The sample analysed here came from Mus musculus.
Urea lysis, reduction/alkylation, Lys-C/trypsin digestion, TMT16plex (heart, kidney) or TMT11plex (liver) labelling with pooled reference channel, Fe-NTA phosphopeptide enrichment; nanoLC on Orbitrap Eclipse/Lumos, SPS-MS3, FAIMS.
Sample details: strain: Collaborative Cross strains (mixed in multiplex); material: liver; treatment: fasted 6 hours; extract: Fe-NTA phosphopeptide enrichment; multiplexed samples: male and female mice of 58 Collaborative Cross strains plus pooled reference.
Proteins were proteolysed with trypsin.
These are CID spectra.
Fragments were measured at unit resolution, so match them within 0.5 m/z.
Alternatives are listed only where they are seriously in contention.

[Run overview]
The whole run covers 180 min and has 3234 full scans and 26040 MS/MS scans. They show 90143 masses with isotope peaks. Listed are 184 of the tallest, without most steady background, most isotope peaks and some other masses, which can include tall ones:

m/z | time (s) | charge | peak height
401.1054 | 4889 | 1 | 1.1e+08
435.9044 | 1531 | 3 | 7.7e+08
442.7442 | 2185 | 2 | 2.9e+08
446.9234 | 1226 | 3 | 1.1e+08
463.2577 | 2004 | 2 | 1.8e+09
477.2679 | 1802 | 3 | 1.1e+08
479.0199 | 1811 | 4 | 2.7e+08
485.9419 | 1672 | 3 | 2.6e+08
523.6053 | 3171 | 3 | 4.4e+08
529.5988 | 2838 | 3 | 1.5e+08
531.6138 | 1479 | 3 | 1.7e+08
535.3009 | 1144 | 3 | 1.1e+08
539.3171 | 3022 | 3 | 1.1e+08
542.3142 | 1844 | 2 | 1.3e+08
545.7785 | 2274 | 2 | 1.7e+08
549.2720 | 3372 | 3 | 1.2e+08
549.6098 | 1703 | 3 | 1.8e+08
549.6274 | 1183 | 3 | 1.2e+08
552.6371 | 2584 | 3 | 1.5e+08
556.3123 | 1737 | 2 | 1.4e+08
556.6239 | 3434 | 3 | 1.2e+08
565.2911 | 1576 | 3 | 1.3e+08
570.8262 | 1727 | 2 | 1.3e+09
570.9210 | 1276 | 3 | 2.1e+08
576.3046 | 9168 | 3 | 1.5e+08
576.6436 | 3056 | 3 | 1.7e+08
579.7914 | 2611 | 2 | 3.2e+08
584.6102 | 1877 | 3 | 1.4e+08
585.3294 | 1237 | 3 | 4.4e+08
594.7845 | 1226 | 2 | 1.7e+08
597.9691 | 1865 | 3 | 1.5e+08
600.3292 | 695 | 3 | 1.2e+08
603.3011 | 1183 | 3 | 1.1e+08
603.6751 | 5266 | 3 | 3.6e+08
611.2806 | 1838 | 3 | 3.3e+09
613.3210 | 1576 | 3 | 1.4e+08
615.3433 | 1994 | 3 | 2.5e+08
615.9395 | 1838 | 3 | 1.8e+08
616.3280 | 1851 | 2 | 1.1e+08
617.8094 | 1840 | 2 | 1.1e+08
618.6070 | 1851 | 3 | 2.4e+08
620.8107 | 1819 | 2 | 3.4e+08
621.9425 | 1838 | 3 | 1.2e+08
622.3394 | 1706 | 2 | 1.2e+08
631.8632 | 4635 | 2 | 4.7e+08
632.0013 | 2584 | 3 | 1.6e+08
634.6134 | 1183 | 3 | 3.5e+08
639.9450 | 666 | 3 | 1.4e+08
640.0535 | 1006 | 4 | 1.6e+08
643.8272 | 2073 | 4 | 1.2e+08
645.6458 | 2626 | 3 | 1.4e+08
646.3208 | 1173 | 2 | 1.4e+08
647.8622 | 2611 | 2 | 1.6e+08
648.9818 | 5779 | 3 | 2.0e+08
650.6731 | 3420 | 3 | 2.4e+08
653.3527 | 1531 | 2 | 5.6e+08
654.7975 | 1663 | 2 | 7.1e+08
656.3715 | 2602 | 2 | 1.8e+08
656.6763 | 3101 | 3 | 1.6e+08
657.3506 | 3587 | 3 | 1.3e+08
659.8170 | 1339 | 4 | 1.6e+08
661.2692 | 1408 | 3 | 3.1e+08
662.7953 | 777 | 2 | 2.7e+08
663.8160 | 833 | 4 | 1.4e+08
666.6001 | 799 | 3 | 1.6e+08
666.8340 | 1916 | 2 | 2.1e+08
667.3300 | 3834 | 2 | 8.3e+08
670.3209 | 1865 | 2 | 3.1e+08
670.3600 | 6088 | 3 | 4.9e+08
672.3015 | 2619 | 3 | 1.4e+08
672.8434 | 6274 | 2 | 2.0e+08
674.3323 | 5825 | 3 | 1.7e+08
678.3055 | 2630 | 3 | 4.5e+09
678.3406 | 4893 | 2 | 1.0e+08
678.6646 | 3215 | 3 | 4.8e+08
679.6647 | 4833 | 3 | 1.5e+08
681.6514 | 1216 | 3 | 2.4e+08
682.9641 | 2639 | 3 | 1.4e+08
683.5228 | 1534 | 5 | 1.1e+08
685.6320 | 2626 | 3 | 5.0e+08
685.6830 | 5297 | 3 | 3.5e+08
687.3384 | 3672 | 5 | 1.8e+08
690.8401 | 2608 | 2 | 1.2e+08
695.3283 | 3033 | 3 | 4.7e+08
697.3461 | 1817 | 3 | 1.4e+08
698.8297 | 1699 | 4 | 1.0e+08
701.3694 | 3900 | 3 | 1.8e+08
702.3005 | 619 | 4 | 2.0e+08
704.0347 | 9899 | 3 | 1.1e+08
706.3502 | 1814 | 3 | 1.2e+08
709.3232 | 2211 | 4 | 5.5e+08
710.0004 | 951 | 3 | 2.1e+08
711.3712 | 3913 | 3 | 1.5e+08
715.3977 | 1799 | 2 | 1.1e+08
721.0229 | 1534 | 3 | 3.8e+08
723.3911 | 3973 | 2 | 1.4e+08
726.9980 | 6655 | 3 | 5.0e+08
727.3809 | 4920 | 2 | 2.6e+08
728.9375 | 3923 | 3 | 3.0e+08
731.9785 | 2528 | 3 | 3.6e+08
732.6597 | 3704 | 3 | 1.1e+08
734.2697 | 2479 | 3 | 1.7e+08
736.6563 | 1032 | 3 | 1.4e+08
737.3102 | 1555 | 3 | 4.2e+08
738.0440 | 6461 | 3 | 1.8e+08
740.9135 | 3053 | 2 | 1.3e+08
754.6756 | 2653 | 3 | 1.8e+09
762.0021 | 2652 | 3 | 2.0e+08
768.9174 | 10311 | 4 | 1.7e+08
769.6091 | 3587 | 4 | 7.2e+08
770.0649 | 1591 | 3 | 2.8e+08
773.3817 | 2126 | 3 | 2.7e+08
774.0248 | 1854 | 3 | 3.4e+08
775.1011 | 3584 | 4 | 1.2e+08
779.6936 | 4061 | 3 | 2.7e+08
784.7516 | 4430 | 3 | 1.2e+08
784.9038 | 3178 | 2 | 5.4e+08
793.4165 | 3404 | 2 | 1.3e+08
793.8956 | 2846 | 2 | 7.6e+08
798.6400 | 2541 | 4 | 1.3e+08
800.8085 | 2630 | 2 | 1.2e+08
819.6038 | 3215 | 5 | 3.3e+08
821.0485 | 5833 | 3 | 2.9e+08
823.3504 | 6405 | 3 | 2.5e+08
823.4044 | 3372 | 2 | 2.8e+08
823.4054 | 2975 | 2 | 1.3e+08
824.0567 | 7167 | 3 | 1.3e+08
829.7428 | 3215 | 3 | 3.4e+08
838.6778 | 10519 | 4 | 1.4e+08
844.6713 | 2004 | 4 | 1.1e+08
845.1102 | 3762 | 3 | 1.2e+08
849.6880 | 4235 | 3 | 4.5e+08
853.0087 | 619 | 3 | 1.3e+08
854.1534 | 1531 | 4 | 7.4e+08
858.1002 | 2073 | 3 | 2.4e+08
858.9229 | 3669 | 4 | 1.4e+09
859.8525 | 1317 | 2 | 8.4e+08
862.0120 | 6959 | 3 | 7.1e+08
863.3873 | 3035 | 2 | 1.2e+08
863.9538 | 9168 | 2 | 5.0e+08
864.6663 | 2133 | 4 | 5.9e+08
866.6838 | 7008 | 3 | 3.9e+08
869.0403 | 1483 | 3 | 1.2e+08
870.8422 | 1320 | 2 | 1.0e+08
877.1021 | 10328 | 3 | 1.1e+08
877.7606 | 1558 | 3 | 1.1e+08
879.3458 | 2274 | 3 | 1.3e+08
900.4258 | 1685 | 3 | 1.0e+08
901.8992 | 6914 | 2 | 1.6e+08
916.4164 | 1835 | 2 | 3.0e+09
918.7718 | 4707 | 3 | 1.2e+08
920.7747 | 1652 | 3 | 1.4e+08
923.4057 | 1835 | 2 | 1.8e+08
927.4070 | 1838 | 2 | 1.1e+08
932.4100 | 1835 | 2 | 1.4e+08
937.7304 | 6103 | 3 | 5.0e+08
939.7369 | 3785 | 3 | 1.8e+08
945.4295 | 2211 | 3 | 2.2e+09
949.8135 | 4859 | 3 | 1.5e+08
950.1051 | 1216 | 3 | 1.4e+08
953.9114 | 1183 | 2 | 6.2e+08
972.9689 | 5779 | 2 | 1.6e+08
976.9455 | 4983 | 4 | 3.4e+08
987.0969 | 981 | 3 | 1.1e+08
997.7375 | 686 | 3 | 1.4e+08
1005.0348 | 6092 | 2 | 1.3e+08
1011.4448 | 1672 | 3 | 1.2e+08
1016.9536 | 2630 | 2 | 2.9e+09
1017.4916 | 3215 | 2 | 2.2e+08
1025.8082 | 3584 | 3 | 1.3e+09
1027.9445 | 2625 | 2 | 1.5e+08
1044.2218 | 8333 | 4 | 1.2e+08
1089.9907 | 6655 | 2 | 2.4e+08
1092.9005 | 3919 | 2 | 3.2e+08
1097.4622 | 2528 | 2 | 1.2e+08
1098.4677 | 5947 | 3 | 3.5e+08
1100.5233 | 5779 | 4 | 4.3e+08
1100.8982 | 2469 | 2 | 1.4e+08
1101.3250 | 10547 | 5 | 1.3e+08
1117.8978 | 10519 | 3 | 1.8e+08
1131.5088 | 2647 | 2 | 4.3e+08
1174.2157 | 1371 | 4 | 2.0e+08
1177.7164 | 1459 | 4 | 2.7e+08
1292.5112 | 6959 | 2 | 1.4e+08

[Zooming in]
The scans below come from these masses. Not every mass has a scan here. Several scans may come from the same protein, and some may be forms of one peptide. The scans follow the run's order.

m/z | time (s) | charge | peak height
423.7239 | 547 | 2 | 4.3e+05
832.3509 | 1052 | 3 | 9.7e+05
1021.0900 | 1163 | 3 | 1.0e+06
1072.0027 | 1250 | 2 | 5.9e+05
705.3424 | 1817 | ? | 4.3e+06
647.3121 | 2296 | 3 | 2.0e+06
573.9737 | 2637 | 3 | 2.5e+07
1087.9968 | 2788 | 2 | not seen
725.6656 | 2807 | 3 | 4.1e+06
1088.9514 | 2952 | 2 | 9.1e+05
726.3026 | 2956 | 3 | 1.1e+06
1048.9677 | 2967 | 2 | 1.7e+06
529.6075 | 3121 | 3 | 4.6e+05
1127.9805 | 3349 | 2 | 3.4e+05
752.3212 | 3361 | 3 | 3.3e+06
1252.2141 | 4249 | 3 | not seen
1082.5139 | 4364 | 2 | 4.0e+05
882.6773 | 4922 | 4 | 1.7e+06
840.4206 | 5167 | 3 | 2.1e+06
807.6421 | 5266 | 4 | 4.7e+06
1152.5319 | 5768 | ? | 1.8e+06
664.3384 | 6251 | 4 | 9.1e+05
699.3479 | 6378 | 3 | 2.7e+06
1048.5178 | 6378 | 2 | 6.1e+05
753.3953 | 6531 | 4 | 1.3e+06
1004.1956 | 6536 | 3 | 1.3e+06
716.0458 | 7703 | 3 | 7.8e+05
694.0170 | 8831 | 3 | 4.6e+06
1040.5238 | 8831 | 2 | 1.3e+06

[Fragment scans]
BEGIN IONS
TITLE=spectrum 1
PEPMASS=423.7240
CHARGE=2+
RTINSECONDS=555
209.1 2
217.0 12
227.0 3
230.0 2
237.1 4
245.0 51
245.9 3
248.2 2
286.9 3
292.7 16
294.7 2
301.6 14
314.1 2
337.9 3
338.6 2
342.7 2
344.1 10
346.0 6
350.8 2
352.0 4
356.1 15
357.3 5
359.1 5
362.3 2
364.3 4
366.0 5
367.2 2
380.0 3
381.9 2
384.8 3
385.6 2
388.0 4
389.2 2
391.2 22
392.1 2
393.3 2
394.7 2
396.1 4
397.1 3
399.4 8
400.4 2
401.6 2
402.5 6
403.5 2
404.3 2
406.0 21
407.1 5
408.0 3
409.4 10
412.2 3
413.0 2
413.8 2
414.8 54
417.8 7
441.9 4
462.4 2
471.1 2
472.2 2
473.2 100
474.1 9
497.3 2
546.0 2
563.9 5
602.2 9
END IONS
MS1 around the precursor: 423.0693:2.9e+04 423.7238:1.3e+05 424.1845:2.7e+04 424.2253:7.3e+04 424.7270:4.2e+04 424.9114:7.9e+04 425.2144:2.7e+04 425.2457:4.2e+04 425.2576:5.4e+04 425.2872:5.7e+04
Proposed peptide: unknown

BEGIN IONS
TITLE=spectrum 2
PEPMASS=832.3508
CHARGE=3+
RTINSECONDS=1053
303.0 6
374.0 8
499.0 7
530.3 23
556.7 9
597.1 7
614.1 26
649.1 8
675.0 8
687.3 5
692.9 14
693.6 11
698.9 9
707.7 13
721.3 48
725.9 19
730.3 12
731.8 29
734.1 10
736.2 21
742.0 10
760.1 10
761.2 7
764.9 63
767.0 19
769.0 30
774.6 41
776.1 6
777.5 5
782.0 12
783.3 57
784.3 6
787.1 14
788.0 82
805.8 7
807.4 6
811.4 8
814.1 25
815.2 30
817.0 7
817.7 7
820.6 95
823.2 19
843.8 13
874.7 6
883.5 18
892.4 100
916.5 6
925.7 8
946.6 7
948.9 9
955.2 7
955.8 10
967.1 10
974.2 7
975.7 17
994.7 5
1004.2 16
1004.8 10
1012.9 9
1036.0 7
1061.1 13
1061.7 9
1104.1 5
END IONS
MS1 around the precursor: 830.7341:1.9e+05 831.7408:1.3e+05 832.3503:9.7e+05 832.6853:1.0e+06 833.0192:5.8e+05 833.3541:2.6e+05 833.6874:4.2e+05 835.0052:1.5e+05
Proposed peptide: [+42.0106]-MEANGS[+79.9663]PGTSGSANDSQHDPGK[+229.1629]
P(correct): 99%
Lower-ranked matches: n/a
Source protein: RNA-binding protein Musashi homolog 2 (Msi2, Q920Q6)
What each peak is:
y16 2+ 892.4
y13 2+ 764.9
y12 2+ 721.3
y14 2+ 815.2
y20 3+ 731.8
y9 2+ or b6-H3PO4 614.1
y3 530.3
y16-H2O 2+ 883.5
y17 2+ 975.7
y15 2+ 843.8
y17-H2O 2+ or b9 967.1
y18 2+ 1004.8
b11 2+ or y8 2+ 556.7
y19 2+ 1061.7
b3 374.0
b2 303.0

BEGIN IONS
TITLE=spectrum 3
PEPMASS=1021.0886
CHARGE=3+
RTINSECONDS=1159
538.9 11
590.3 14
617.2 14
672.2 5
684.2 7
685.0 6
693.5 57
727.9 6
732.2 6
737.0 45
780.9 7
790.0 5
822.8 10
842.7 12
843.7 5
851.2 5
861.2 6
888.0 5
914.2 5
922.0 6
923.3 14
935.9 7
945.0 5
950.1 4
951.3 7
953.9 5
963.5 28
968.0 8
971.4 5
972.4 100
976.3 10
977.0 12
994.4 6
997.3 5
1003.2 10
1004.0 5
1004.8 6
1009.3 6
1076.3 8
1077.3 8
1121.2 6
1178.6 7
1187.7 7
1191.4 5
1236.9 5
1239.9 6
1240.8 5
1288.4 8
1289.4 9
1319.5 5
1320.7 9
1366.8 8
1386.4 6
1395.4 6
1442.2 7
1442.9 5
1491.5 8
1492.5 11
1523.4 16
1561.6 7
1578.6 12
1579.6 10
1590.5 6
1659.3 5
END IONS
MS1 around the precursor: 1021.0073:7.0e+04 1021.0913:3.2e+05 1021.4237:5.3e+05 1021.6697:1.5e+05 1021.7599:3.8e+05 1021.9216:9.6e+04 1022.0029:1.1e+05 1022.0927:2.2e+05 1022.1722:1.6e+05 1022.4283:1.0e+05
Proposed peptide: [+229.1629]-GTSDSSSGNVS[+79.9663]EGDSPPDSQEDTFHGR
P(correct): 45%
Lower-ranked matches: [+229.1629]-GTSDSSSGNVSEGDS[+79.9663]PPDSQEDTFHGR (confidence 40%)
These differ only in where the modification sits.
Source protein: PHD finger protein 10 (Phf10, Q9D8M7)
What each peak is, assuming the first:
y8-NH3 972.4
y12 2+ 693.5
y13 2+ 737.0
b4 590.3
y5 617.2
b15-H3PO4 1578.6
y9 2+ 538.9
b15-H3PO4 isotope 1579.6
y15 2+ 822.8
b25-H3PO4 2+ 1366.8
y9 1076.3
b14-H3PO4 1491.5
b17 2+ 935.9
y17-H3PO4 2+ 922.0
y7 861.2
y6 732.2
b10 1121.2
b7 851.2
y10 1191.4
b12-H3PO4 1319.5

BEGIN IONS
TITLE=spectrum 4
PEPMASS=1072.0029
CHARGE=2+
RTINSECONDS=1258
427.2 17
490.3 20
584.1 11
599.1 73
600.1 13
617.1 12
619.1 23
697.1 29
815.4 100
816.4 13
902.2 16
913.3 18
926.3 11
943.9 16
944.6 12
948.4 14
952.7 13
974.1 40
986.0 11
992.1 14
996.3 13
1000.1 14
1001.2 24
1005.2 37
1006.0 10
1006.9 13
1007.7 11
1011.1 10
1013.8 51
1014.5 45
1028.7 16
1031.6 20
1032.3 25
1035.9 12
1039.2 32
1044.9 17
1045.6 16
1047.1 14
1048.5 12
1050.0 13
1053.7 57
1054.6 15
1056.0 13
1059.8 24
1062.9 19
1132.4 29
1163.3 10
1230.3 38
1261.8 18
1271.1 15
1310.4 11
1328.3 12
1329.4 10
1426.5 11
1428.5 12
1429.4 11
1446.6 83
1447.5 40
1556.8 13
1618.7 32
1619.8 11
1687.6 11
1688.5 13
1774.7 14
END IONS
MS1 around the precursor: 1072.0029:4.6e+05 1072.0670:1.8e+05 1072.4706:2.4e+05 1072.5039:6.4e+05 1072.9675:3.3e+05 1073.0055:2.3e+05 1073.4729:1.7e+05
Proposed peptide: [+229.1629]-QS[+79.9663]GDGQESTEPVENK[+229.1629]
P(correct): 99%
Lower-ranked matches: n/a
Source protein: Protein CASC3 (Casc3, Q8K3W3)
What each peak is:
y5 815.4
y11 1446.6
b4-H3PO4 599.1
y11 isotope 1447.5
b10-H3PO4 1230.3
y13 1618.7
y8 1132.4
b4 697.1
y3 619.1
y2 490.3
p-H2O 2+ 1062.9
b7-H3PO4 913.3
b2-H3PO4 427.2
y7 1045.6
y5 isotope 816.4
y14-H3PO4 isotope 1688.5
b4-H3PO4 isotope 600.1
y11-H2O 1428.5
b10 1328.3
y6 944.6
b12-H3PO4 1426.5
y11-H2O isotope 1429.4
y13 isotope 1619.8
y14-H3PO4 1687.6
b10-H2O 1310.4
b10 isotope 1329.4
b7 1011.1

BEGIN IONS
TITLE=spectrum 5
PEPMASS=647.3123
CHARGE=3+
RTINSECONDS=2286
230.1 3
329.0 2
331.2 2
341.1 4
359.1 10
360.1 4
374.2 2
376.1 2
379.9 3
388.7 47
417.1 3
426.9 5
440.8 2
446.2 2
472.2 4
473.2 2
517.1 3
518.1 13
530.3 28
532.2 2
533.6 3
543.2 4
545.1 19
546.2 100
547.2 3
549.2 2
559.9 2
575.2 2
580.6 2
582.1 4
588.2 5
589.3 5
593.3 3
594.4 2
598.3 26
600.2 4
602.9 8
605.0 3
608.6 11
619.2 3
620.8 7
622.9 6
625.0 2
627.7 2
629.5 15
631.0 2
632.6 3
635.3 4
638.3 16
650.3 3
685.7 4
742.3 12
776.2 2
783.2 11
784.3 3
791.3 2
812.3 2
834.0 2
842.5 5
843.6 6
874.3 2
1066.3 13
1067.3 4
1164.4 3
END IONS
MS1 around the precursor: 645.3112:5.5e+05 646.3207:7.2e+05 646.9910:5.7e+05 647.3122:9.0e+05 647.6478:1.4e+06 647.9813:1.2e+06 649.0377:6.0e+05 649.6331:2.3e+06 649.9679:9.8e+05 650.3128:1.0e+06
Proposed peptide: [+229.1629]-ELAGGGS[+79.9663]PADGGFRPSR
P(correct): 99%
Lower-ranked matches: n/a
Source protein: NAD kinase 2, mitochondrial (Nadk2, Q8C5H8)
What each peak is:
y7 2+ 388.7
y10 2+ 530.3
b10-H3PO4 1066.3
b14-H3PO4 2+ or y16-H3PO4 2+ 742.3
y3 or b1 359.1
b3 543.2
b2 472.2
y15-H3PO4 2+ 685.7
y3-H2O 341.1
b4 600.2
b10-H3PO4 isotope 1067.3
y12-H3PO4 2+ 593.3
y14-H3PO4 2+ 650.3
b10 1164.4
b10-H3PO4 2+ 533.6
b8-H3PO4 2+ 440.8
a1 331.2

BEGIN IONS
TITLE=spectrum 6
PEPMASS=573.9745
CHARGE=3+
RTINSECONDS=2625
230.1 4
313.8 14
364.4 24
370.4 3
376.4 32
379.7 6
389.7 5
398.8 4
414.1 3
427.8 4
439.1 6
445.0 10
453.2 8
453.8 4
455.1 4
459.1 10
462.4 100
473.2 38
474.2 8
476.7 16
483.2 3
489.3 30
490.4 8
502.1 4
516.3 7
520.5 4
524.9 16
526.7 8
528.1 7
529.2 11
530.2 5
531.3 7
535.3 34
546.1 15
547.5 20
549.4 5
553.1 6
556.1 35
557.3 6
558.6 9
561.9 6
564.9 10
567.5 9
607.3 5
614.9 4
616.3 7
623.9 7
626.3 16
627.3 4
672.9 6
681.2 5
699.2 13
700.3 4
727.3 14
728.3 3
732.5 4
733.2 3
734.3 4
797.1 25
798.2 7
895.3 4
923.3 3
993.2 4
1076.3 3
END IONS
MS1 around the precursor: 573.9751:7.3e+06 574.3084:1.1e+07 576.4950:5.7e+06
Proposed peptide: [+229.1629]-SSS[+79.9663]PEPVTHLK[+229.1629]
P(correct): 50%
Lower-ranked matches: [+229.1629]-SS[+79.9663]SPEPVTHLK[+229.1629] (confidence 25%); [+229.1629]-S[+79.9663]SSPEPVTHLK[+229.1629] (confidence 20%)
These differ only in where the modification sits.
Source protein: Rho GTPase-activating protein 1 (Arhgap1, Q5FWK3)
What each peak is, assuming the first:
y6 2+ 462.4
b3-H3PO4 473.2
y1 376.4
y2 489.3
b5 797.1
y4 2+ 364.4
b8 2+ 547.5
y3 626.3
y4 727.3
y3 2+ 313.8
b5-H3PO4 699.2
b9-H3PO4 2+ 567.5
b3-H3PO4 isotope 474.2
y7 2+ 526.7
y2 isotope 490.4
b10-H3PO4 2+ 623.9
b5 isotope 798.2
b9 2+ 616.3
b10 2+ 672.9
b3-H2O 553.1
b7 993.2
b5-H3PO4 isotope 700.3
b7-H3PO4 895.3
y3 isotope 627.3
b8-H2O 1076.3
y4 isotope 728.3
y6 923.3

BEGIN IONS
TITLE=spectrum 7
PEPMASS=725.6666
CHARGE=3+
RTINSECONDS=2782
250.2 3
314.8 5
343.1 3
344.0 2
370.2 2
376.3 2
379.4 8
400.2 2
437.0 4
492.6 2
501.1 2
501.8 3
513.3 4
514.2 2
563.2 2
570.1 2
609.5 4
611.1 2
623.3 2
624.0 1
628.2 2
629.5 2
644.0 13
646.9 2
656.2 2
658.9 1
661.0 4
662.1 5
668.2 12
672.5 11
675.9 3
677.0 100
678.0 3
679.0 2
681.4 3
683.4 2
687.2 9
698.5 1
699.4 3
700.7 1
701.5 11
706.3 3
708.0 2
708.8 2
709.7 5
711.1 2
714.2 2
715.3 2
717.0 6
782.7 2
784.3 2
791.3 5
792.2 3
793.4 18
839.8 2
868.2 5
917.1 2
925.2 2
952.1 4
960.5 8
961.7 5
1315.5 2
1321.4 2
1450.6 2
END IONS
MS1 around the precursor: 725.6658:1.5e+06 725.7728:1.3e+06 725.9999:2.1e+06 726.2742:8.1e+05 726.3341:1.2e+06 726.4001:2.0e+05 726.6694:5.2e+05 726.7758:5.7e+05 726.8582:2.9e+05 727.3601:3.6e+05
Proposed peptide: [+229.1629]-GLLYDS[+79.9663]SEEDEERPAR
P(correct): 80%
Lower-ranked matches: [+229.1629]-GLLYDSS[+79.9663]EEDEERPAR (confidence 15%)
These differ only in where the modification sits.
Source protein: DNA replication licensing factor MCM2 (Mcm2, P97310)
What each peak is, assuming the first:
y6 2+ 379.4
b13-H3PO4 2+ 868.2
y5 2+ 314.8
b5 791.3
b10-H3PO4 2+ 661.0
b3 513.3
b15-H3PO4 2+ 952.1
y7 2+ 437.0
y10 2+ 609.5
y4 2+ 250.2
b5 isotope 792.2
y3 343.1
b3 isotope 514.2

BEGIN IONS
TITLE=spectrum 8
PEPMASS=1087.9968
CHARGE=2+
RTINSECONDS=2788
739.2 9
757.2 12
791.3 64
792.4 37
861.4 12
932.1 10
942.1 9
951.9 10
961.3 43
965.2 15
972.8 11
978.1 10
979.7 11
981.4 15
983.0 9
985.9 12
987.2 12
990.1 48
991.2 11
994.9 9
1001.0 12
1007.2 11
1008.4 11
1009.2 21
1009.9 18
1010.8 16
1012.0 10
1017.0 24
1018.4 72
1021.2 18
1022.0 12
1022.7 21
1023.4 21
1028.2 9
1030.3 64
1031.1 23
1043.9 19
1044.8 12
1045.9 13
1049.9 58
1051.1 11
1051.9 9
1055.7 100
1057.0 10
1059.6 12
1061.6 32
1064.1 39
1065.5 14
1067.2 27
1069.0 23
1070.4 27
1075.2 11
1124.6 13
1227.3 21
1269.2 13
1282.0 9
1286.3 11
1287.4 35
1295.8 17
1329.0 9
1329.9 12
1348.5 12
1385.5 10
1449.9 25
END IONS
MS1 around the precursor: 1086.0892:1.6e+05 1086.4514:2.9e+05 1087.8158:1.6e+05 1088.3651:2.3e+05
Proposed peptide: [+229.1629]-GLLYDSS[+79.9663]EEDEERPAR
P(correct): 55%
Lower-ranked matches: [+229.1629]-GLLYDS[+79.9663]SEEDEERPAR (confidence 30%)
These differ only in where the modification sits.
Source protein: DNA replication licensing factor MCM2 (Mcm2, P97310)
What each peak is, assuming the first:
b5 791.3
b5 isotope 792.4
y6 757.2

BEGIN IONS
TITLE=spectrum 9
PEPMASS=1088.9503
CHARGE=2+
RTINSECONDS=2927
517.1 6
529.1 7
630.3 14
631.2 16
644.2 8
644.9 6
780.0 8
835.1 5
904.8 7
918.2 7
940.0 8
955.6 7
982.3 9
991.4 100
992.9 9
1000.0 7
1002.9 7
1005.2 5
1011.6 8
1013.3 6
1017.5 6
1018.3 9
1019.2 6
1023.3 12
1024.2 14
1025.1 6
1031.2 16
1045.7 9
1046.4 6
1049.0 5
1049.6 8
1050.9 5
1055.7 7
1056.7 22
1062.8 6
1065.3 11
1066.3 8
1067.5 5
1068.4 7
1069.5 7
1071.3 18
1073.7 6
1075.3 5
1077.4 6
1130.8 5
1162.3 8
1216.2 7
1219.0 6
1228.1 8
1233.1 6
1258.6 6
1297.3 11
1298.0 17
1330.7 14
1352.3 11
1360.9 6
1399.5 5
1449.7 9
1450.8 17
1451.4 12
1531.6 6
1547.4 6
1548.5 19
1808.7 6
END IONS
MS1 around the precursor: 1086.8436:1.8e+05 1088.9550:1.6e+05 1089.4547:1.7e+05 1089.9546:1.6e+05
Proposed peptide: [+229.1629]-DATIPVES[+79.9663]DT[+79.9663]DDEGAPR
P(correct): 90%
Lower-ranked matches: n/a
Source protein: 60S ribosomal export protein NMD3 (Nmd3, Q99L48)
What each peak is:
b4 630.3
y12-H3PO4 1352.3
y13-H3PO4 1449.7
y6 644.2
y8 940.0
b7 955.6
y5 529.1
y13 1547.4
b3 517.1

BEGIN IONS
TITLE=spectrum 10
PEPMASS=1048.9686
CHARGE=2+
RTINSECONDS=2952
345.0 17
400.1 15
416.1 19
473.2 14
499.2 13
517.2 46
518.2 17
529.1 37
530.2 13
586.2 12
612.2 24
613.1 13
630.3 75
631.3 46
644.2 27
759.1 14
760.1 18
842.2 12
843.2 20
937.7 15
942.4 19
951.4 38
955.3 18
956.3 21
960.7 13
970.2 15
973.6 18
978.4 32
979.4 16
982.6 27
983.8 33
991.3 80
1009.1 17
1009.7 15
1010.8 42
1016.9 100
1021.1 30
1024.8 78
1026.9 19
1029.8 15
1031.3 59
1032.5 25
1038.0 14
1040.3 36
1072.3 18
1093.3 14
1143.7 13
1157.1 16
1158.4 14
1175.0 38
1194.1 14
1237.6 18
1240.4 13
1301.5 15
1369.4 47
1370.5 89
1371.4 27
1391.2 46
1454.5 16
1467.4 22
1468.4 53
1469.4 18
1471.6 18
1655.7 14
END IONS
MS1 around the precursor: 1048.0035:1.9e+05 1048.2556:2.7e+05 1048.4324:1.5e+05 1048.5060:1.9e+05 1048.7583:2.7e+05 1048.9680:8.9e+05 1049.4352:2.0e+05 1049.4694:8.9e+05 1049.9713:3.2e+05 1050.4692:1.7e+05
Against scan 9, this peptide measures about 79.96 Da lighter. Recurring here: that scan's b3, b4, y5 and y6. Moved by the same mass: that scan's y13 to 1467.4.
Proposed peptide: [+229.1629]-DATIPVES[+79.9663]DTDDEGAPR
P(correct): 80%
Lower-ranked matches: [+229.1629]-DATIPVESDT[+79.9663]DDEGAPR (confidence 20%)
These differ only in where the modification sits.
Source protein: 60S ribosomal export protein NMD3 (Nmd3, Q99L48)
What each peak is, assuming the first:
y12 1370.5
b4 630.3
y13-H3PO4 1369.4
b3 517.2
y5 529.1
p-H2O 2+ 1040.3
y6 644.2
y12 isotope 1371.4
b4-H2O 612.2
y13 1467.4
y8-NH3 843.2
b2 416.1
b9 1237.6
b3 isotope 518.2
b1 345.0
y4 400.1
y7 759.1
b3-H2O 499.2
y5 isotope 530.2

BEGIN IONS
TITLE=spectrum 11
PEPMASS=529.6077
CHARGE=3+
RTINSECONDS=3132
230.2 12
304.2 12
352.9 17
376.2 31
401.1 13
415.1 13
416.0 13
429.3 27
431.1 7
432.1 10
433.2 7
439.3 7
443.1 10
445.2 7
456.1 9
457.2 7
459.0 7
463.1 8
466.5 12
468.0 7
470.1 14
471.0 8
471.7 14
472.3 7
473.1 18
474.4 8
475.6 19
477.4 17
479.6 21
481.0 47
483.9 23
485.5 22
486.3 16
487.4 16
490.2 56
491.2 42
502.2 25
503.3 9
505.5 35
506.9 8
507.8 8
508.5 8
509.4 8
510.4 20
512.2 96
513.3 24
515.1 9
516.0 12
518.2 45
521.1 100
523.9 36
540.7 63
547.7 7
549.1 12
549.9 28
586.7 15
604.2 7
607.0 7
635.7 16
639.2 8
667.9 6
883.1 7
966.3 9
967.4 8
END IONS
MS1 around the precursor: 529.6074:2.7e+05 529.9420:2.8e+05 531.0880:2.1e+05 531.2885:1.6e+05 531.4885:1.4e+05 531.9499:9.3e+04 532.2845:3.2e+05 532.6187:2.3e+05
Proposed peptide: none found

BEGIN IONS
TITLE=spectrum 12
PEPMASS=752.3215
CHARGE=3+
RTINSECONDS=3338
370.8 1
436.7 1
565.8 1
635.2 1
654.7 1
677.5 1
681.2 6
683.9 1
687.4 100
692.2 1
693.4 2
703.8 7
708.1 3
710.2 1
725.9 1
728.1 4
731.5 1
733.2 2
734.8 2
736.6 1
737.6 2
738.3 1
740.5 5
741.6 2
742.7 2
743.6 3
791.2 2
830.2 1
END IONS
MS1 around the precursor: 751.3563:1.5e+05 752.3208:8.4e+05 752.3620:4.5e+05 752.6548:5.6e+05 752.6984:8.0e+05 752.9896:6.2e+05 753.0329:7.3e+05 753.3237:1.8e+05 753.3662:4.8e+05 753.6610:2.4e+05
Proposed peptide: [+229.1629]-GLLYDS[+79.9663]S[+79.9663]EEDEERPAR
P(correct): 85%
Lower-ranked matches: n/a
Source protein: DNA replication licensing factor MCM2 (Mcm2, P97310)
What each peak is: no ion series assigned

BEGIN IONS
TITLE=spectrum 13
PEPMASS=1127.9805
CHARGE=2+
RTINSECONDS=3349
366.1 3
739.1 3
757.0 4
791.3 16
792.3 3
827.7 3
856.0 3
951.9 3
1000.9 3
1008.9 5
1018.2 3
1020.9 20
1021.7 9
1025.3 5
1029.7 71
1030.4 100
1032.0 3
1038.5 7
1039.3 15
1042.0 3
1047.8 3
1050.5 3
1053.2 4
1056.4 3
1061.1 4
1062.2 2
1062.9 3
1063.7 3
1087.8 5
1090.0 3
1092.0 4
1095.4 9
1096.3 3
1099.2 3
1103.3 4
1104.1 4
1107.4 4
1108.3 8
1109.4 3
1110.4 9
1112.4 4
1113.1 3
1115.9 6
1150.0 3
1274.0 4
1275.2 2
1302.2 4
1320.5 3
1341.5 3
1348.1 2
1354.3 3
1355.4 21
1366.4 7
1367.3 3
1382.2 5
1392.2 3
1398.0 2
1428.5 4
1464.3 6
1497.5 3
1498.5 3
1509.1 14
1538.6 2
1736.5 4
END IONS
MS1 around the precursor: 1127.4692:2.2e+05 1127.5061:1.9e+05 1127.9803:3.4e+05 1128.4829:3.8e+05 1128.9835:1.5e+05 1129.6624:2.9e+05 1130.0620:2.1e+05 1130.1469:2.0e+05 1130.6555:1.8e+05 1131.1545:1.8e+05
Proposed peptide: [+229.1629]-GLLYDS[+79.9663]S[+79.9663]EEDEERPAR
P(correct): 55%
Lower-ranked matches: n/a
Source protein: DNA replication licensing factor MCM2 (Mcm2, P97310), if the peptide is right
What each peak is:
a9 1355.4
b5 791.3
b7-NH3 1108.3
y11-H3PO4 1366.4
y9-H2O 1112.4
b7-H2O 1107.4
y11-H3PO4 isotope 1367.3
b7-NH3 isotope 1109.4
b5 isotope 792.3

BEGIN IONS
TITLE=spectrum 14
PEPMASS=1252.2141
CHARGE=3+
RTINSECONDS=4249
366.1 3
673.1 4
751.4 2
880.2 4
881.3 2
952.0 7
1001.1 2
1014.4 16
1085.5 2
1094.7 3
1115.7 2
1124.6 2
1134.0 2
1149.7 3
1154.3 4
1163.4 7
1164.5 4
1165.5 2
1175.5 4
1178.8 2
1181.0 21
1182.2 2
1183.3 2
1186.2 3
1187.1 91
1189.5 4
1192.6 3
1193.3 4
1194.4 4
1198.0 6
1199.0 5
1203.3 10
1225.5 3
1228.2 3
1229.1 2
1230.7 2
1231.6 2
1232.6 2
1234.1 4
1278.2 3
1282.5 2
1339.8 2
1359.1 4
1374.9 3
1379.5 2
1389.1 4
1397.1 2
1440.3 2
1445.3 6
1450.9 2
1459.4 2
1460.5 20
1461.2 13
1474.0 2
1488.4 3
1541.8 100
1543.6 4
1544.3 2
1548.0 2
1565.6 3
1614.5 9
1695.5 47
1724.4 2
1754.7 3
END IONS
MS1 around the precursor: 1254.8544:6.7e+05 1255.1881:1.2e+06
Proposed peptide: [+229.1629]-QAPGVGAVGGAS[+79.9663]PEREEVGAGYN[+0.9840]S[+79.9663]EDEYEAAAAR
P(correct): 80%
Lower-ranked matches: [+229.1629]-QAPGVGAVGGAS[+79.9663]PEREEVGAGYNS[+79.9663]EDEYEAAAAR selected as M+1 (confidence 10%)
The extra dalton could be deamidation or an isotope peak.
Source protein: OTU domain-containing protein 5 (Otud5, Q3U2S4)
What each peak is, assuming the first:
b26-H3PO4 2+ 1389.1
y16 1754.7
b11 1094.7
y29-H3PO4 2+ 1488.4
y10 1124.6
b18 2+ 1001.1
y7 751.4

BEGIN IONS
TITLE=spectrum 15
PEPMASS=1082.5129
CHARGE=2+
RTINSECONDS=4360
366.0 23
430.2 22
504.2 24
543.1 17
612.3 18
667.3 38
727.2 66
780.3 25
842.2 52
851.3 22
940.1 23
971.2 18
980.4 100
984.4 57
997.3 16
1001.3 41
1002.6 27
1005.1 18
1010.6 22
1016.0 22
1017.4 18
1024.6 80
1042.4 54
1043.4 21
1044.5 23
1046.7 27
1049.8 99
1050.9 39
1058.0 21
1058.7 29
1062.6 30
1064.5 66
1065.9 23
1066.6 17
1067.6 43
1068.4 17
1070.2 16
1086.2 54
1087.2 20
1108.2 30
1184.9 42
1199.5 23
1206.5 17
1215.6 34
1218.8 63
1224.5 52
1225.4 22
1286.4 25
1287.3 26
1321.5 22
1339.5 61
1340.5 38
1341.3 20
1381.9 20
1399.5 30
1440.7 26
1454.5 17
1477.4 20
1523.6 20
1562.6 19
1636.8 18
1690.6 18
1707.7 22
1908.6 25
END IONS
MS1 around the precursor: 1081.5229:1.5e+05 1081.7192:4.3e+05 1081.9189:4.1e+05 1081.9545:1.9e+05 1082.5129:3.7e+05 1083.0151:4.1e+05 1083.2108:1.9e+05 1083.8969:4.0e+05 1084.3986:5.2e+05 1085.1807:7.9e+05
Proposed peptide: [+229.1629]-EAIS[+79.9663]DDEDEALYQK[+229.1629]
P(correct): 99%
Lower-ranked matches: n/a
Source protein: Transport and Golgi organization protein 6 homolog (Tango6, Q8C3S2)
What each peak is:
y6 980.4
b5-H3PO4 727.2
y9 1339.5
b8-H3PO4 1086.2
y8 1224.5
b6-H3PO4 842.2
y3 667.3
y9 isotope 1340.5
b11-H3PO4 1399.5
y4 780.3
b10-H3PO4 1286.4
y2 504.2
b6 940.1
y8 isotope 1225.4
y9-H2O 1321.5
b2 430.2
y13-H3PO4 1707.7
y5 851.3
y11-H3PO4 1523.6
b8-H3PO4 isotope 1087.2
b12-H3PO4 1562.6
b7-H3PO4 971.2
b13-H3PO4 1690.6
b4-H3PO4 612.3
y12-H3PO4 1636.8
y10 1454.5
b3 543.1
y8-H2O 1206.5

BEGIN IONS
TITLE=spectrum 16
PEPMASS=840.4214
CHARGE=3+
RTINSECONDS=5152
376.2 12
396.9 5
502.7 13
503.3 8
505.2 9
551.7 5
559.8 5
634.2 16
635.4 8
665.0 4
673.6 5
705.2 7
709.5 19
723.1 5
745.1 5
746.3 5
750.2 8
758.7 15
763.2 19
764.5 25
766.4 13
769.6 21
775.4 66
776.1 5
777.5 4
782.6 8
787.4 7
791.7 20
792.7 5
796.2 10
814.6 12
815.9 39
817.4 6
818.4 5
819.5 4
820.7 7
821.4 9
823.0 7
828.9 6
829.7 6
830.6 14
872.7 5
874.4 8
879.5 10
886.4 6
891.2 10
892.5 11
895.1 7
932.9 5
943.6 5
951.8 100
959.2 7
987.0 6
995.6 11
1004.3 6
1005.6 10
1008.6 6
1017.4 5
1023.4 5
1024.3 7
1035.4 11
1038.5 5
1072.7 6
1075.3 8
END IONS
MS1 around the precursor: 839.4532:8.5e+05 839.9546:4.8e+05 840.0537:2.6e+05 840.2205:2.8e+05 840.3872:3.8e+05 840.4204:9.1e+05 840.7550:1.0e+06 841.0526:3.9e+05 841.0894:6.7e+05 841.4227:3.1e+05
Proposed peptide: [+229.1629]-RSYSS[+79.9663]PDITQALQEEEK[+229.1629]
P(correct): 55%
Lower-ranked matches: [+229.1629]-RSYSSPDIT[+79.9663]QALQEEEK[+229.1629] (confidence 15%); [+229.1629]-RS[+79.9663]YSSPDITQALQEEEK[+229.1629] (confidence 15%); [+229.1629]-RSYS[+79.9663]SPDITQALQEEEK[+229.1629] (confidence 10%)
These differ only in where the modification sits.
Source protein: Ubiquitin carboxyl-terminal hydrolase 8 (Usp8, Q80U87)
What each peak is, assuming the first:
y12 2+ 815.9
y4 763.2
y10 2+ or b11-H3PO4 2+ 709.5
y3 634.2
b7-H3PO4 2+ or y6 2+ 502.7
y1 376.2
y5 891.2
y2 505.2
y7 1075.3
y5-NH3 874.4
b10-H3PO4 2+ 673.6
b16-H3PO4 2+ 1023.4

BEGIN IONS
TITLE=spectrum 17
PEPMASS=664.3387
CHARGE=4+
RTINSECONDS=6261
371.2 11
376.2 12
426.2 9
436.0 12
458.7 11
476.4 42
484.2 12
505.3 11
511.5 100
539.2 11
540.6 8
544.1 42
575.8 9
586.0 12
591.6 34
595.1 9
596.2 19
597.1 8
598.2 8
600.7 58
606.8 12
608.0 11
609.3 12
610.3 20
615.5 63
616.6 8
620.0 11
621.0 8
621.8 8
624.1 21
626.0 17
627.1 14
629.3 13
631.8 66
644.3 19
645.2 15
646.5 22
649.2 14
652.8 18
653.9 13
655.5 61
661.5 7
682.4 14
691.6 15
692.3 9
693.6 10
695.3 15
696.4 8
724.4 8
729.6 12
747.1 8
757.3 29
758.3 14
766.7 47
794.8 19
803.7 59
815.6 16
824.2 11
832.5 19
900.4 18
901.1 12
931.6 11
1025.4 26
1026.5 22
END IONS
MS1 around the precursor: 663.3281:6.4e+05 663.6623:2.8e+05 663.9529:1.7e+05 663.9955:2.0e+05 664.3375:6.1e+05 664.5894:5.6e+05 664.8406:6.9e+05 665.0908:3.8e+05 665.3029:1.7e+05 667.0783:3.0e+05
Proposed peptide: [+229.1629]-PVIGVNTDPERS[+79.9663]EGHLC[+57.0215]LPVR
P(correct): 95%
Lower-ranked matches: [+229.1629]-PVIGVNT[+79.9663]DPERSEGHLC[+57.0215]LPVR (confidence 5%)
These differ only in where the modification sits.
Source protein: NAD kinase 2, mitochondrial (Nadk2, Q8C5H8)
What each peak is, assuming the first:
b13-H3PO4 2+ 803.7
b15-H3PO4 3+ 600.7
y12 2+ 766.7
y8 2+ 476.4
y13 3+ 544.1
y6 757.3
b8 1025.4
b8 isotope 1026.5
b4 596.2
y5 644.3
b15-H3PO4 2+ 900.4
y13 2+ 815.6
b5 or b11-H2O 2+ 695.3
y6 isotope 758.3
y4 484.2
b3 539.2
y3 371.2
b2 426.2
b4 isotope 597.1
b17 3+ 724.4

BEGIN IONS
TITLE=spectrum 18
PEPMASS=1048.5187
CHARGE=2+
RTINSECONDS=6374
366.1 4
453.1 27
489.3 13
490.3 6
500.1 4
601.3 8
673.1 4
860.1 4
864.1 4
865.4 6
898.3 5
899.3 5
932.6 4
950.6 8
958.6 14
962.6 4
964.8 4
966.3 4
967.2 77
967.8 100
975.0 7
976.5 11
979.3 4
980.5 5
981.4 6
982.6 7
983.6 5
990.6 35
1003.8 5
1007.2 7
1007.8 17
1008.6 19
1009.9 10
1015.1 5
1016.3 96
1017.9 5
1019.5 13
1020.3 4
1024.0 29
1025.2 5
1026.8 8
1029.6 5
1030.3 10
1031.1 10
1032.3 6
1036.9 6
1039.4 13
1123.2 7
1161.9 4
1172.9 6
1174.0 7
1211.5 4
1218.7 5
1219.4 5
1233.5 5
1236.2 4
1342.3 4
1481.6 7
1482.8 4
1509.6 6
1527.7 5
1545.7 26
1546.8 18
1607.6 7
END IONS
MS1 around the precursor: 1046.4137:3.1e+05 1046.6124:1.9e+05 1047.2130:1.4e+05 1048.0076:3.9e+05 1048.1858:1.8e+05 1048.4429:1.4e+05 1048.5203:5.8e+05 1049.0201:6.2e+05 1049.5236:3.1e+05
Proposed peptide: [+229.1629]-GPS[+79.9663]PETGAAAM[+15.9949]AESIIIR
P(correct): 90%
Lower-ranked matches: n/a
Source protein: Nuclear protein localization protein 4 homolog (Nploc4, A0A991EQV5)
What each peak is:
b3-H3PO4 453.1
y15 1545.7
y15 isotope 1546.8
p-H2O 2+ 1039.4
y9 1019.5
y5 601.3
y12 1218.7
y15-H2O 1527.7
b2-H2O 366.1
b9-H3PO4 979.3

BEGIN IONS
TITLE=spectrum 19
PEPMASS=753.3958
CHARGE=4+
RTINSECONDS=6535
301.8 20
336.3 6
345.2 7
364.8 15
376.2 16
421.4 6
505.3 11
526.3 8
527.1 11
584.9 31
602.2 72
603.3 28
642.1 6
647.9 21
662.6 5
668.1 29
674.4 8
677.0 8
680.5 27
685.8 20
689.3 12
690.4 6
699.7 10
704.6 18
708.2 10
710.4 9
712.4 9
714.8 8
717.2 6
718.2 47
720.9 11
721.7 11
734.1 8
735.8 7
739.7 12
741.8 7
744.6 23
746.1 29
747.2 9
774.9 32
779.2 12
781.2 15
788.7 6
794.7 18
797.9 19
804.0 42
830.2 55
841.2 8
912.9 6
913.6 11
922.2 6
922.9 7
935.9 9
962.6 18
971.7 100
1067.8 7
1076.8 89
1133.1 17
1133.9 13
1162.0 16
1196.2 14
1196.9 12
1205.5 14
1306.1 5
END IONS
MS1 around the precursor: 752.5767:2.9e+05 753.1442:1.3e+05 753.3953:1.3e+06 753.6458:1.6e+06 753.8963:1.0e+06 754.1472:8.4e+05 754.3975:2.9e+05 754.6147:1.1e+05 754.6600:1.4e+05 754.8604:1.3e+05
Proposed peptide: [+229.1629]-LEQTPVRDPS[+79.9663]PEPDAPLLGSPEK[+229.1629]
P(correct): 85%
Lower-ranked matches: [+229.1629]-LEQT[+79.9663]PVRDPSPEPDAPLLGSPEK[+229.1629] (confidence 15%)
These differ only in where the modification sits.
Source protein: Protein CASC3 (Casc3, Q8K3W3)
What each peak is, assuming the first:
b15 2+ 971.7
b17 2+ 1076.8
y3 602.2
b12 2+ 830.2
b8 2+ 584.9
y5 746.1
y3 isotope 603.3
y3 2+ 301.8
b18 2+ 1133.1
b19 2+ 1162.0
y1 376.2
b20-H2O 2+ 1196.2
y4 689.3
y2 505.3
b7 2+ 527.1
y5 isotope 747.2
b14 2+ 935.9
y11 2+ 677.0
y4 2+ 345.2
b15-H3PO4 2+ 922.9
y12 2+ 741.8
y15-H2O 2+ 912.9
y4 isotope 690.4

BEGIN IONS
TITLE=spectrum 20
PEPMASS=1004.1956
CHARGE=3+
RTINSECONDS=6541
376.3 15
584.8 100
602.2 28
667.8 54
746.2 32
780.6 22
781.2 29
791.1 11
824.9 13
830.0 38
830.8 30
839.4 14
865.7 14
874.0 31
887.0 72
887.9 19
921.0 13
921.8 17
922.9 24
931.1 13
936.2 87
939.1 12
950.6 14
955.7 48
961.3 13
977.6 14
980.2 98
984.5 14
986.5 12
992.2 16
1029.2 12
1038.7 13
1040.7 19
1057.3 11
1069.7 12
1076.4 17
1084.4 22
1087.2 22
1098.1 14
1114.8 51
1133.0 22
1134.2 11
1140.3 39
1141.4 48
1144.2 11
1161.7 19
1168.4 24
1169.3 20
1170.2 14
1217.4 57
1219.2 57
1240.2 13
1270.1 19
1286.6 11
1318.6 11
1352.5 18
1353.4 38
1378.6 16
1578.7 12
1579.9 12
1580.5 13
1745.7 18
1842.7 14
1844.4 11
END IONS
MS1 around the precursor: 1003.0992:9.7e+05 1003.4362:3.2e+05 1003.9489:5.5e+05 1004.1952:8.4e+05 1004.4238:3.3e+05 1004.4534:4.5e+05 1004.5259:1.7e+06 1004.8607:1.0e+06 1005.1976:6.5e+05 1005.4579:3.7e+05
Same neutral mass as scan 19, in a different charge state and at about the same time. Shared peaks include that scan's b12 2+, b14 2+, b17 2+, b18 2+, b19 2+, y1, y3 and y5.
Proposed peptide: [+229.1629]-LEQTPVRDPS[+79.9663]PEPDAPLLGSPEK[+229.1629]
P(correct): 98%
Lower-ranked matches: n/a
Source protein: Protein CASC3 (Casc3, Q8K3W3)
What each peak is:
b8 2+ 584.8
b14 2+ 936.2
b14-H3PO4 2+ 887.0
b10-H3PO4 2+ or y11-H2O 2+ 667.8
y9 1140.3
b12 2+ 830.0
y5 746.2
y3 602.2
b8 1168.4
b18 2+ 1133.0
b12-H3PO4 2+ or y13-H2O 2+ 780.6
b8 isotope 1169.3
b19 2+ 1161.7
y21 2+ 1270.1
y14 1745.7
y11 1352.5
y15 2+ 921.8
b17 2+ 1076.4
y1 376.3
y15 1842.7
y8 1069.7
y13 1578.7
y17 2+ 1057.3

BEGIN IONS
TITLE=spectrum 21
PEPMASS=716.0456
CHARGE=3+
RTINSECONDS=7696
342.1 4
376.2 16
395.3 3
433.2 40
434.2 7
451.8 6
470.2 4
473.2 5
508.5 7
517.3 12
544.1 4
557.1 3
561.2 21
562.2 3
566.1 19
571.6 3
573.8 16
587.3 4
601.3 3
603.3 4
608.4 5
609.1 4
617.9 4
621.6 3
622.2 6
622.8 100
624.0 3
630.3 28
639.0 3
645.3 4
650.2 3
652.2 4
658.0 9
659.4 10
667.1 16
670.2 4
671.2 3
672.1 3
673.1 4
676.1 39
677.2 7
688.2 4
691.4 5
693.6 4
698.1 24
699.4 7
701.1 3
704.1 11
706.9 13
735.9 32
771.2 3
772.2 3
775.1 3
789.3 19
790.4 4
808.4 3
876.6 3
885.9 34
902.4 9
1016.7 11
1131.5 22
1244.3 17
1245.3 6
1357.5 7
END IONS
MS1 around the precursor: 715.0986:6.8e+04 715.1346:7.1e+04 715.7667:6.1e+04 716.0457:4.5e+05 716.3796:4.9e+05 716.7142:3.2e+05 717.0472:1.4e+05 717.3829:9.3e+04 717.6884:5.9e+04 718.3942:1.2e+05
Proposed peptide: [+229.1629]-AYSGS[+79.9663]QIDILIDQGK[+229.1629]
P(correct): 55%
Lower-ranked matches: [+229.1629]-AYS[+79.9663]GSQIDILIDQGK[+229.1629] (confidence 45%)
These differ only in where the modification sits.
Source protein: S-formylglutathione hydrolase (Esd, Q9R0P3)
What each peak is, assuming the first:
y2 433.2
y4 676.1
b14 2+ 885.9
b11 2+ 735.9
b10-H3PO4 2+ 630.3
b8 1131.5
y3 561.2
y5 789.3
y8 2+ or b8 2+ 566.1
b9 1244.3
y1 376.2
b9-H3PO4 2+ 573.8
b8-H3PO4 2+ 517.3
y4-NH3 659.4
y6 902.4
y2 isotope 434.2
b10 1357.5
y9 2+ 622.2
b9 isotope 1245.3
b4 608.4
y5 isotope 790.4
y3 isotope 562.2
b13-H3PO4 2+ 808.4
b5 775.1

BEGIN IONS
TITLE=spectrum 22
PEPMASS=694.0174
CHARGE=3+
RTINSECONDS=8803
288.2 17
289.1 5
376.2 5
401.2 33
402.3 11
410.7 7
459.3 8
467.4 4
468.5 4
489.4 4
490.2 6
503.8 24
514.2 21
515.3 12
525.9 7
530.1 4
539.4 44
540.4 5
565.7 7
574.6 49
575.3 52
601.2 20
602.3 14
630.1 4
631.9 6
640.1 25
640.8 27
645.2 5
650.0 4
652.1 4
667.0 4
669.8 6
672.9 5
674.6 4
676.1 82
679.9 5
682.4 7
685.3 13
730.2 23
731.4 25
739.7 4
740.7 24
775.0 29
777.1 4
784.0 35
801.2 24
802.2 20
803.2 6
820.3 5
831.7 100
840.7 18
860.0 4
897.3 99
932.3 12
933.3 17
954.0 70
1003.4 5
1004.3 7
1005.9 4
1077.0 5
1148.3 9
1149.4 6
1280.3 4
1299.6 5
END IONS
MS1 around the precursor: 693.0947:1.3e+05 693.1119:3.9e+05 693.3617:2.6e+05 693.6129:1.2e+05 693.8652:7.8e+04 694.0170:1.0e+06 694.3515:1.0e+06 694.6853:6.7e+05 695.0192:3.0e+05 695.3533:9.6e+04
Proposed peptide: [+229.1629]-GPS[+79.9663]PETGAAAMAESIIIR
P(correct): 95%
Lower-ranked matches: n/a
Source protein: Nuclear protein localization protein 4 homolog (Nploc4, A0A991EQV5)
What each peak is:
y17 2+ or b16 2+ 897.3
b12 2+ 676.1
b17 2+ 954.0
b10 2+ 574.6
b9 2+ 539.4
b14 2+ 784.0
y3 401.2
b13-H2O 2+ 731.4
b11 2+ 640.1
y7 801.2
b13 2+ 740.7
b8 2+ 503.8
y6 730.2
y4 514.2
y5 601.2
y2 288.2
y8 932.3
y3 isotope 402.3
b10 1148.3
b10-H3PO4 2+ 525.9
b10 isotope 1149.4
b9-H3PO4 2+ 490.2
y9 1003.4
b5 777.1
b9-H2O 2+ 530.1
b4-H2O 630.1

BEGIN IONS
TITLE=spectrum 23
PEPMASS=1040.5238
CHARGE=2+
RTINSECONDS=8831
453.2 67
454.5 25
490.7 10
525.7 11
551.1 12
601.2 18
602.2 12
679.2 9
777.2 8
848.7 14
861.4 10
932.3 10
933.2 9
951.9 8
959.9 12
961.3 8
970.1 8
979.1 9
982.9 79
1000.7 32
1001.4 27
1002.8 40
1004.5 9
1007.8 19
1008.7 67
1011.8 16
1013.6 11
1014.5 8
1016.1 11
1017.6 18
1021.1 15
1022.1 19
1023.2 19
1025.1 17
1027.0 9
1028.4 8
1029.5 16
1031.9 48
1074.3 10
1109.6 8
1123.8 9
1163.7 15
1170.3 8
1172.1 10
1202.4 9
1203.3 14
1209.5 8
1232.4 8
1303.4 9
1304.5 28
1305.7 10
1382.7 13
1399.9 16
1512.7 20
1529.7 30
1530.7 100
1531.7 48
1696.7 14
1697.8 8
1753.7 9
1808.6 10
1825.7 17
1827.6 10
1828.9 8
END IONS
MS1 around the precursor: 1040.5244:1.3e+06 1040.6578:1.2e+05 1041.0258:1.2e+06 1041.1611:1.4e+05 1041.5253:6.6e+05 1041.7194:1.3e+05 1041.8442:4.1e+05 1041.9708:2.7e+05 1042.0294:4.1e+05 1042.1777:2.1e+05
Same neutral mass as scan 22, in a different charge state and at about the same time. Recurring here: that scan's b5, y5 and y8.
Proposed peptide: [+229.1629]-GPS[+79.9663]PETGAAAMAESIIIR
P(correct): 90%
Lower-ranked matches: n/a
Source protein: Nuclear protein localization protein 4 homolog (Nploc4, A0A991EQV5)
What each peak is:
b3-H3PO4 453.2
p-H2O 2+ 1031.9
y15 1529.7
y15-NH3 1512.7
y5 601.2
y16 1696.7
y17-H3PO4 2+ or y16 2+ 848.7
b3 551.1
y8 932.3
b5-H3PO4 679.2
y16 isotope 1697.8
b5 777.2

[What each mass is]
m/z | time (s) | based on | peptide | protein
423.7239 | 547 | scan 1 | unlabelled | -
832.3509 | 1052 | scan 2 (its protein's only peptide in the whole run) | [+42.0106]-MEANGS[+79.9663]PGTSGSANDSQHDPGK[+229.1629] | Msi2 (rests on one peptide)
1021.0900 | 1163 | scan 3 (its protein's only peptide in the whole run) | [+229.1629]-GTSDSSSGNVS[+79.9663]EGDSPPDSQEDTFHGR (site uncertain) | Phf10 (rests on one peptide)
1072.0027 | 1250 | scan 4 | [+229.1629]-QS[+79.9663]GDGQESTEPVENK[+229.1629] | Casc3
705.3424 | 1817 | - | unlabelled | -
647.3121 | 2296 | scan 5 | [+229.1629]-ELAGGGS[+79.9663]PADGGFRPSR | Nadk2
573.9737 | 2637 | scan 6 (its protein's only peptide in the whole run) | [+229.1629]-SSS[+79.9663]PEPVTHLK[+229.1629] (site uncertain) | Arhgap1 (rests on one peptide)
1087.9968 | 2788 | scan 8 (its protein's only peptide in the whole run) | [+229.1629]-GLLYDSS[+79.9663]EEDEERPAR (site uncertain) | Mcm2 (rests on one peptide)
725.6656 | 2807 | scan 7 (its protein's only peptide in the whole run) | [+229.1629]-GLLYDS[+79.9663]SEEDEERPAR (site uncertain) | Mcm2 (rests on one peptide)
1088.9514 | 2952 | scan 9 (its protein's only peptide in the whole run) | [+229.1629]-DATIPVES[+79.9663]DT[+79.9663]DDEGAPR | Nmd3 (rests on one peptide)
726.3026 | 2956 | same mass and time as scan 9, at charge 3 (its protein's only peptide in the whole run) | [+229.1629]-DATIPVES[+79.9663]DT[+79.9663]DDEGAPR | Nmd3 (rests on one peptide)
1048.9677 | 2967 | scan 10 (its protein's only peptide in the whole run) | [+229.1629]-DATIPVES[+79.9663]DTDDEGAPR (site uncertain) | Nmd3 (rests on one peptide)
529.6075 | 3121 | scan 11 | unlabelled | -
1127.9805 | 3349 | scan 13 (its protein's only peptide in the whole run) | [+229.1629]-GLLYDS[+79.9663]S[+79.9663]EEDEERPAR (uncertain) | Mcm2, if the peptide is right (rests on one peptide)
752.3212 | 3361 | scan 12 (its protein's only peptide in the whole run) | [+229.1629]-GLLYDS[+79.9663]S[+79.9663]EEDEERPAR | Mcm2 (rests on one peptide)
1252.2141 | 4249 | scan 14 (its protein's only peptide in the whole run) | [+229.1629]-QAPGVGAVGGAS[+79.9663]PEREEVGAGYN[+0.9840]S[+79.9663]EDEYEAAAAR (uncertain) | Otud5 (rests on one peptide)
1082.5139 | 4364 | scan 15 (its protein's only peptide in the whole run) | [+229.1629]-EAIS[+79.9663]DDEDEALYQK[+229.1629] | Tango6 (rests on one peptide)
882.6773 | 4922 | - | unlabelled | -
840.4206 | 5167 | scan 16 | [+229.1629]-RSYSS[+79.9663]PDITQALQEEEK[+229.1629] (site uncertain) | Usp8
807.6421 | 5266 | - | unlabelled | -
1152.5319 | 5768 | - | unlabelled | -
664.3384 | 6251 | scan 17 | [+229.1629]-PVIGVNTDPERS[+79.9663]EGHLC[+57.0215]LPVR (site uncertain) | Nadk2
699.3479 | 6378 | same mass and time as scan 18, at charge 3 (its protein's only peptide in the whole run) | [+229.1629]-GPS[+79.9663]PETGAAAM[+15.9949]AESIIIR | Nploc4 (rests on one peptide)
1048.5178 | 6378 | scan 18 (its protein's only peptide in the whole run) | [+229.1629]-GPS[+79.9663]PETGAAAM[+15.9949]AESIIIR | Nploc4 (rests on one peptide)
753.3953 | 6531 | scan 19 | [+229.1629]-LEQTPVRDPS[+79.9663]PEPDAPLLGSPEK[+229.1629] (site uncertain) | Casc3
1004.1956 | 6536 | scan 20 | [+229.1629]-LEQTPVRDPS[+79.9663]PEPDAPLLGSPEK[+229.1629] | Casc3
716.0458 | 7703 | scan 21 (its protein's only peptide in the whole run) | [+229.1629]-AYSGS[+79.9663]QIDILIDQGK[+229.1629] (site uncertain) | Esd (rests on one peptide)
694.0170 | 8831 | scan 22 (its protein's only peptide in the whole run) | [+229.1629]-GPS[+79.9663]PETGAAAMAESIIIR | Nploc4 (rests on one peptide)
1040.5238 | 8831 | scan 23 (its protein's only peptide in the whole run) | [+229.1629]-GPS[+79.9663]PETGAAAMAESIIIR | Nploc4 (rests on one peptide)

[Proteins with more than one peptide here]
- Scans 4, 19 and 20: 2 peptides of Protein CASC3 (Casc3, Q8K3W3). These scans cover residues 144-158 and 351-373 of its 698 residues.
- Scans 5 and 17: 2 peptides of NAD kinase 2, mitochondrial (Nadk2, Q8C5H8). These scans cover residues 42-58 and 165-185 of its 452 residues.